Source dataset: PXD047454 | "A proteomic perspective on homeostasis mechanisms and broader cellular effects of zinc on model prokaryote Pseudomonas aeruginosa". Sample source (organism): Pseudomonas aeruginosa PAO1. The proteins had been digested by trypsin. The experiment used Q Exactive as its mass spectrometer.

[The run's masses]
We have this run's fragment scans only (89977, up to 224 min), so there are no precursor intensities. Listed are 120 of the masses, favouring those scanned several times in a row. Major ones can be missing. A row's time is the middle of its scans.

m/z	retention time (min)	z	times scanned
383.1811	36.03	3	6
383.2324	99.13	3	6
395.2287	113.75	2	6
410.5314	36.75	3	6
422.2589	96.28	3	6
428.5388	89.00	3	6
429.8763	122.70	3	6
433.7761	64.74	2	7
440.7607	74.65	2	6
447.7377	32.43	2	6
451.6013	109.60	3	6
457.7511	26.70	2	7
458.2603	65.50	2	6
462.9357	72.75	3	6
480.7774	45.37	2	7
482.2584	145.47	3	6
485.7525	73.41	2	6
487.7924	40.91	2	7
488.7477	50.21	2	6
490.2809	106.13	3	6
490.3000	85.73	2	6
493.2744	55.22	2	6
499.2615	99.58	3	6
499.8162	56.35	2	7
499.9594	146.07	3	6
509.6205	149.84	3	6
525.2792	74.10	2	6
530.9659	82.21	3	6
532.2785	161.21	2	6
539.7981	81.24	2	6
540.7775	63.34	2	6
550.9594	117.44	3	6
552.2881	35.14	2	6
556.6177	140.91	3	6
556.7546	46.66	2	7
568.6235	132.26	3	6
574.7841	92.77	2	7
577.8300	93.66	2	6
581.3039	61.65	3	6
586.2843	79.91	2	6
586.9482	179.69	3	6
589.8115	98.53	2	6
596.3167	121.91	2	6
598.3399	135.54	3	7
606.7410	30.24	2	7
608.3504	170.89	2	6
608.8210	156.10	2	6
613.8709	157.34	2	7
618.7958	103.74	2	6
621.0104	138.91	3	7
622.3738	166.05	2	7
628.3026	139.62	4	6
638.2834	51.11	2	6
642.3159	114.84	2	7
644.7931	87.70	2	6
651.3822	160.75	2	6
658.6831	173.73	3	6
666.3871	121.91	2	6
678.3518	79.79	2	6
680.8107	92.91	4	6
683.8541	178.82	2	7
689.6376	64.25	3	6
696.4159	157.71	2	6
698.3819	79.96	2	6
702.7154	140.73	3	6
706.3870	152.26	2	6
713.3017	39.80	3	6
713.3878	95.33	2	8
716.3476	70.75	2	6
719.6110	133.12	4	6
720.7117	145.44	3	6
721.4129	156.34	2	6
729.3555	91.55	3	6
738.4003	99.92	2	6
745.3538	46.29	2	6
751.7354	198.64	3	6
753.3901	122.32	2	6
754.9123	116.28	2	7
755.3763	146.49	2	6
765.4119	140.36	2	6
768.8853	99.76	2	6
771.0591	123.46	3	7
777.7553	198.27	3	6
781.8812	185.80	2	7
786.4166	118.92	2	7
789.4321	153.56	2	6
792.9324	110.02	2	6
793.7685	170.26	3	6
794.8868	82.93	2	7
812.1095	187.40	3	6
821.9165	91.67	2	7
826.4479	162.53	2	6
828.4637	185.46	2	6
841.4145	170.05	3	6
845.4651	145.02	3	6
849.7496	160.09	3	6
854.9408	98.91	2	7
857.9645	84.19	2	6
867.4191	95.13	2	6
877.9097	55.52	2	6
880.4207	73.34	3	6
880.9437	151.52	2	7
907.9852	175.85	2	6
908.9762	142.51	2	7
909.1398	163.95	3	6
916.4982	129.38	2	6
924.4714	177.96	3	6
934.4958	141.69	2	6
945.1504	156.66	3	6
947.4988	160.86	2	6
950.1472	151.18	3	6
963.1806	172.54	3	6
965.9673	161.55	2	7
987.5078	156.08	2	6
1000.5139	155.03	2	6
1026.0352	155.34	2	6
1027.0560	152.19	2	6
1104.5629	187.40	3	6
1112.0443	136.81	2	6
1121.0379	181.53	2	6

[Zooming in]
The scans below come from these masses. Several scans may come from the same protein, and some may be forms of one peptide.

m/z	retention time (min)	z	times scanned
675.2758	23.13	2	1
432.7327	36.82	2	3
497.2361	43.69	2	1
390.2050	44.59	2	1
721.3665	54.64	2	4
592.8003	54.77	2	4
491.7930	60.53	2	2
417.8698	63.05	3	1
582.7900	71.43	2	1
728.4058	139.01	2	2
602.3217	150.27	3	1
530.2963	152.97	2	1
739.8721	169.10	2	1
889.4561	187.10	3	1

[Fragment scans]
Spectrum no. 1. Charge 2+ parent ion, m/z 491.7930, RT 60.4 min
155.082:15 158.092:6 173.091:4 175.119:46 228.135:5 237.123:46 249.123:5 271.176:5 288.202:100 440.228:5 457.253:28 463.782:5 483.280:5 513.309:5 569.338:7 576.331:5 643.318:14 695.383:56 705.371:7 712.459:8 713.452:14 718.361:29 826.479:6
Candidates, best first:
- RPVNLDLR (confidence 65%)
Peaks accounted for:
mz,ion
158.092,y1-NH3
175.119,y1
228.135,internal NL
271.176,y2-NH3
288.202,y2
483.280,parent-NH3(2+)
695.383,b6
826.479,y7

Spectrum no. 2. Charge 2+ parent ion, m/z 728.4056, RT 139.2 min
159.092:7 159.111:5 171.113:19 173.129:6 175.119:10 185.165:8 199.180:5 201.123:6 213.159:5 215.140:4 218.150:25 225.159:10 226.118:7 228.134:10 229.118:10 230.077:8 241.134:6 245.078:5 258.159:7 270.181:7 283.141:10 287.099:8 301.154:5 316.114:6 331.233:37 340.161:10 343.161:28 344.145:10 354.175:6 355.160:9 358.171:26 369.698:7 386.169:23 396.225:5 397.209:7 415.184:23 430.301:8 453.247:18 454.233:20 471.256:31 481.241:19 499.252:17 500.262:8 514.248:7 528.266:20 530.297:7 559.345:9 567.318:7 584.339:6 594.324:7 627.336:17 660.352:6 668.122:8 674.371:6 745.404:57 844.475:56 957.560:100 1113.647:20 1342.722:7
Candidates, best first:
- LGGDGVLVADEVLAK (confidence 99%)
Peaks accounted for:
mz,ion
171.113,b2
185.165,internal VL-CO
201.123,y2-NH3
213.159,internal VL
218.150,y2
228.134,b3
229.118,internal EV
230.077,internal GGD
245.078,internal DE
270.181,internal GVL
287.099,internal GGDG
316.114,internal ADE
331.233,y3
343.161,b4
344.145,internal DEV
415.184,internal VADE
430.301,y4
471.256,a6
481.241,b6-H2O
499.252,b6
559.345,y5
594.324,b7-H2O
674.371,y6
745.404,y7
844.475,y8
957.560,y9
1113.647,y11
1342.722,y14

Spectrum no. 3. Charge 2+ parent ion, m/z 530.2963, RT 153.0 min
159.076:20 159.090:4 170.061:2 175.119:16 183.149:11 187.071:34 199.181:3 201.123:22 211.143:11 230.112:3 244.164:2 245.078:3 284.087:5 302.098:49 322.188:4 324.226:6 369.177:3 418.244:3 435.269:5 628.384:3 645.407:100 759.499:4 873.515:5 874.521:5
Candidates, best first:
- GEDIPLLFR (confidence 99%)
Peaks accounted for:
mz,ion
159.076,a2
175.119,y1
183.149,internal IP-CO
187.071,b2
211.143,internal IP
245.078,internal ED
284.087,b3-H2O
302.098,b3
322.188,y2
324.226,internal IPL
418.244,y3-NH3
435.269,y3
628.384,y5-NH3
645.407,y5
873.515,y7
874.521,y7 M+1

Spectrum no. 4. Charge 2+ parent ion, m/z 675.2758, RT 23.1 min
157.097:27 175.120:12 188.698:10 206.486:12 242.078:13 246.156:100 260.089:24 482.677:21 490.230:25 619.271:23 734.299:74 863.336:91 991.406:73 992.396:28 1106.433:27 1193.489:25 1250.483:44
Candidates, best first:
- VGSDGAEDEEDAR (confidence 99%)
Peaks accounted for:
mz,ion
157.097,b2
175.120,y1
242.078,internal GSD-H2O
246.156,y2
260.089,internal GSD
490.230,y4
619.271,y5
734.299,y6
863.336,y7
991.406,y9
1106.433,y10
1250.483,y12

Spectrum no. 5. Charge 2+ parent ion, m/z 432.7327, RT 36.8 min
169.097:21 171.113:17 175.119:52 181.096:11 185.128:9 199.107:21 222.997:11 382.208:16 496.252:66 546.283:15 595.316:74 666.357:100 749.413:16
Candidates, best first:
- TPAVSYAR (confidence 99%)
Peaks accounted for:
mz,ion
169.097,internal PA
171.113,a2
175.119,y1
181.096,b2-H2O
199.107,b2
382.208,y7(2+)
496.252,y4
595.316,y5
666.357,y6

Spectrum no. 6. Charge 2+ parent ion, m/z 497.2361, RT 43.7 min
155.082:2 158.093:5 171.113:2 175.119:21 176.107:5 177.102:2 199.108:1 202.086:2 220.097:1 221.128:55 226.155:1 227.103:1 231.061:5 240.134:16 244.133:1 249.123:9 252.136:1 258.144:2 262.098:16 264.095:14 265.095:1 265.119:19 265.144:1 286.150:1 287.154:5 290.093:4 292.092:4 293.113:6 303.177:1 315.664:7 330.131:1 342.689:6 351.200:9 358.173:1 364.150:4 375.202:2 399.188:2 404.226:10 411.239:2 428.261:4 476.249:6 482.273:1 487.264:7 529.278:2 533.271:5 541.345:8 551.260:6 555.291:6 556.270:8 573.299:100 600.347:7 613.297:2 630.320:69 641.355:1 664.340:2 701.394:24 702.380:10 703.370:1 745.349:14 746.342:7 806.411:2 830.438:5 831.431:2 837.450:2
Candidates, best first:
- TFDPETQR (confidence 99%)
Peaks accounted for:
mz,ion
158.093,y1-NH3
175.119,y1
221.128,a2
249.123,b2
286.150,y2-NH3
303.177,y2
315.664,y5(2+)
364.150,b3
404.226,y3
533.271,y4
613.297,y5-NH3
630.320,y5
745.349,y6

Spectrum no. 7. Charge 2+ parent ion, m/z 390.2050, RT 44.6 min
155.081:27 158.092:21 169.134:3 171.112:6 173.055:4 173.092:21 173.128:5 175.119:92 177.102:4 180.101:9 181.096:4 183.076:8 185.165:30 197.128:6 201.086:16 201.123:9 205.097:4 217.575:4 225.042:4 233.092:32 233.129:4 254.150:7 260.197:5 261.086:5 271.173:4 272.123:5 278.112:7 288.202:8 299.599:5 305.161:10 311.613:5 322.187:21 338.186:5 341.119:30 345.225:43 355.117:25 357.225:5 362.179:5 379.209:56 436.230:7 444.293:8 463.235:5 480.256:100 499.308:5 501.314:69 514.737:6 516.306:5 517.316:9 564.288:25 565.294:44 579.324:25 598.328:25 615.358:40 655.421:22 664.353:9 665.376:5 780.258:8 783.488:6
Candidates, best first:
- EAVTGFR (confidence 99%)
Peaks accounted for:
mz,ion
158.092,y1-NH3
173.092,a2
175.119,y1
183.076,b2-H2O
201.086,b2
305.161,y2-NH3
322.187,y2
362.179,y3-NH3
379.209,y3
480.256,y4
579.324,y5

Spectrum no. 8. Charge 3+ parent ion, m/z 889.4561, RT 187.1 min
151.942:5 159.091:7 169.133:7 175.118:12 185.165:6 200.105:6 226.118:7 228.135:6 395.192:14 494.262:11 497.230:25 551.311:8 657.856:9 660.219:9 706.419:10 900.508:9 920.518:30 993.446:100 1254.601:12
Candidates, best first:
- VDPERPLLPPAEVFLPVEDC[Carbamidomethyl]FAR (confidence 60%)
Peaks accounted for:
mz,ion
175.118,y1
395.192,internal PPAE
494.262,internal PPAEV
497.230,y8(2+)
657.856,b12(2+)
920.518,b8
993.446,y8

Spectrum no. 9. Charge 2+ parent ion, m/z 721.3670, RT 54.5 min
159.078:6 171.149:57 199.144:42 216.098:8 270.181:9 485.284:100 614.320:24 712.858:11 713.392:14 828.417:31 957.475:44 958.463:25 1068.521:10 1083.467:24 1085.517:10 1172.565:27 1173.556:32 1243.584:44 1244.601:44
Candidates, best first:
- VVASQEDVEPGVGR (confidence 99%)
Peaks accounted for:
mz,ion
159.078,internal AS
171.149,a2
199.144,b2
216.098,internal SQ
270.181,b3
485.284,y5
614.320,b6
712.858,parent-NH3(2+)
713.392,y7
828.417,b8
957.475,y9
1085.517,y10
1172.565,y11
1243.584,y12

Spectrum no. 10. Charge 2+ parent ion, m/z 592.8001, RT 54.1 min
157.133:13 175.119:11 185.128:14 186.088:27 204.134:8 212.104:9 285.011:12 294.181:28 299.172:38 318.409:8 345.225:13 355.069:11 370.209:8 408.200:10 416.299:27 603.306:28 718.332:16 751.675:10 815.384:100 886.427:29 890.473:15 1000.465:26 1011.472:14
Candidates, best first:
- IANAPDEEGLR (confidence 99%)
Peaks accounted for:
mz,ion
157.133,a2
175.119,y1
185.128,b2
186.088,internal AN
299.172,b3
345.225,y3
370.209,b4
408.200,y7(2+)
603.306,y5
718.332,y6
815.384,y7
886.427,y8
1000.465,y9

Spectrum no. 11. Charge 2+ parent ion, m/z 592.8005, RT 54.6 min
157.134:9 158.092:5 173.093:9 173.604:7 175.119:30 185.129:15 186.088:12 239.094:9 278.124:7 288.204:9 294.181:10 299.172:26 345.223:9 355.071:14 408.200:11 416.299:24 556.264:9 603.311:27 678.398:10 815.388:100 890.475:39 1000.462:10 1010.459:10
Same precursor as scan 10 and at about the same time. Recurring here: that scan's b2, b3, y1, y3, y5, y7, y7(2+) and y9.
Candidates, best first:
- IANAPDEEGLR (confidence 99%)
Peaks accounted for:
mz,ion
157.134,a2
158.092,y1-NH3
175.119,y1
185.129,b2
186.088,internal AN
288.204,y2
299.172,b3
345.223,y3
408.200,y7(2+)
603.311,y5
815.388,y7
1000.462,y9

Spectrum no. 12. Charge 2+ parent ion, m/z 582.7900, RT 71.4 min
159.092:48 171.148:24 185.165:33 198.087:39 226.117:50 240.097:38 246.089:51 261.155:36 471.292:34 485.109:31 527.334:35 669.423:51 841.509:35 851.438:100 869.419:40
Candidates, best first:
- MNLSM[Oxidation]TPINK (confidence 55%)
Peaks accounted for:
mz,ion
246.089,b2
261.155,y2
471.292,y4

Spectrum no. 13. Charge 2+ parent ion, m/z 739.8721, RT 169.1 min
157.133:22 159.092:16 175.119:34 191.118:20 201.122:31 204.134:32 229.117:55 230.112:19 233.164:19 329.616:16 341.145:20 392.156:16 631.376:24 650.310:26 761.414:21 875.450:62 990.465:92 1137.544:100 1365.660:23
Candidates, best first:
- IDLFDDEIETLR (confidence 99%)
Peaks accounted for:
mz,ion
175.119,y1
201.122,a2
229.117,b2
631.376,y5
875.450,y7
990.465,y8
1137.544,y9
1365.660,y11

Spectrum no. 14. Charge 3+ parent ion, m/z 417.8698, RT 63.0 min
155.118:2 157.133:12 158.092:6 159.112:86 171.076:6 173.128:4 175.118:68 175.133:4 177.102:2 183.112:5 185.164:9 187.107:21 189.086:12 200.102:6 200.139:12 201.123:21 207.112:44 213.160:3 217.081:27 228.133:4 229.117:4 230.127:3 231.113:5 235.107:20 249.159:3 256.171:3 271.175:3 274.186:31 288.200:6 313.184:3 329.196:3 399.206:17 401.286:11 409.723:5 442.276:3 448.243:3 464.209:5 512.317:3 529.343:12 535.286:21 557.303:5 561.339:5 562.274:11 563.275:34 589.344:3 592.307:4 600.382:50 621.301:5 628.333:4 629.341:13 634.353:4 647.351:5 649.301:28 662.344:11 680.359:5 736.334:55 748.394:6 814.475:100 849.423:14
Candidates, best first:
- SVTDLSSYSHR (confidence 99%)
Peaks accounted for:
mz,ion
158.092,y1-NH3
159.112,a2
175.118,y1
187.107,b2
399.206,y3
562.274,y4
649.301,y5
736.334,y6
849.423,y7

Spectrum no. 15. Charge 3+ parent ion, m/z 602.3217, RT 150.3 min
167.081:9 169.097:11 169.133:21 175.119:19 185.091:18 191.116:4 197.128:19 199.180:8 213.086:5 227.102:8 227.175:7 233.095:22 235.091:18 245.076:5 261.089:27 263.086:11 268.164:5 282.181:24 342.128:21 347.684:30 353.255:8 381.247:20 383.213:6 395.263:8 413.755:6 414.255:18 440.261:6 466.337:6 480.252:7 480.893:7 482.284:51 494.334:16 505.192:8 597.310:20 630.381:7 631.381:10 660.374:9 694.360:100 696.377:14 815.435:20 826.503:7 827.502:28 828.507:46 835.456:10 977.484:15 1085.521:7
Candidates, best first:
- VPALIPEDYLPDVHAR (confidence 99%)
Peaks accounted for:
mz,ion
169.097,internal PA
169.133,a2
175.119,y1
185.091,internal PD-CO
197.128,b2
199.180,internal LI-CO
213.086,internal PD
227.102,internal PE
227.175,internal LI
245.076,internal ED
268.164,b3
282.181,internal PAL
342.128,internal PED
347.684,y6(2+)
353.255,a4
381.247,b4
383.213,y3
395.263,internal PALI
466.337,a5
482.284,y4
494.334,b5
505.192,internal PEDY
597.310,y5
694.360,y6
835.456,b8
1085.521,y9

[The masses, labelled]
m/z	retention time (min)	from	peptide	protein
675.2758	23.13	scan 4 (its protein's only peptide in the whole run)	VGSDGAEDEEDAR	Oligopeptide transporter, OPT family (Q9HX82) (rests on one peptide)
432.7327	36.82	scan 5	TPAVSYAR	Lipoprotein (Q9I0Q5)
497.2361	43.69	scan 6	TFDPETQR	mfd
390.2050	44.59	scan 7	EAVTGFR	mfd
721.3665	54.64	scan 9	VVASQEDVEPGVGR	mfd
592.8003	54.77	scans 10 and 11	IANAPDEEGLR	mfd
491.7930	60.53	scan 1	RPVNLDLR (uncertain)	sdhC, if the peptide is right
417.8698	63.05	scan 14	SVTDLSSYSHR	Lipoprotein (Q9I0Q5)
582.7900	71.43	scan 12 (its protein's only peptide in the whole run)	MNLSM[Oxidation]TPINK (uncertain)	Phosphatidylcholine synthase (A0A3M5DYY4), if the peptide is right (rests on one peptide)
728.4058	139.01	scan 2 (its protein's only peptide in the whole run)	LGGDGVLVADEVLAK	ccmE (rests on one peptide)
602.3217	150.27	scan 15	VPALIPEDYLPDVHAR	mfd
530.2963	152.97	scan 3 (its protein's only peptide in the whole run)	GEDIPLLFR	dctD (rests on one peptide)
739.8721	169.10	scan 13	IDLFDDEIETLR	mfd
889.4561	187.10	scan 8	VDPERPLLPPAEVFLPVEDC[Carbamidomethyl]FAR (uncertain)	mfd, if the peptide is right

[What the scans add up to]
- Scans 5 and 14: 2 peptides of Lipoprotein (PA2581, Q9I0Q5). These scans cover residues 67-77 and 258-265 of its 346 residues.
- Scans 6, 7, 9, 10, 11, 13 and 15: 6 peptides of Transcription-repair-coupling factor (mfd, Q9HZK3). These scans cover residues 182-201, 222-228, 336-349, 1009-1024 and 1031-1041 of its 1148 residues. Scan 8 may belong here too.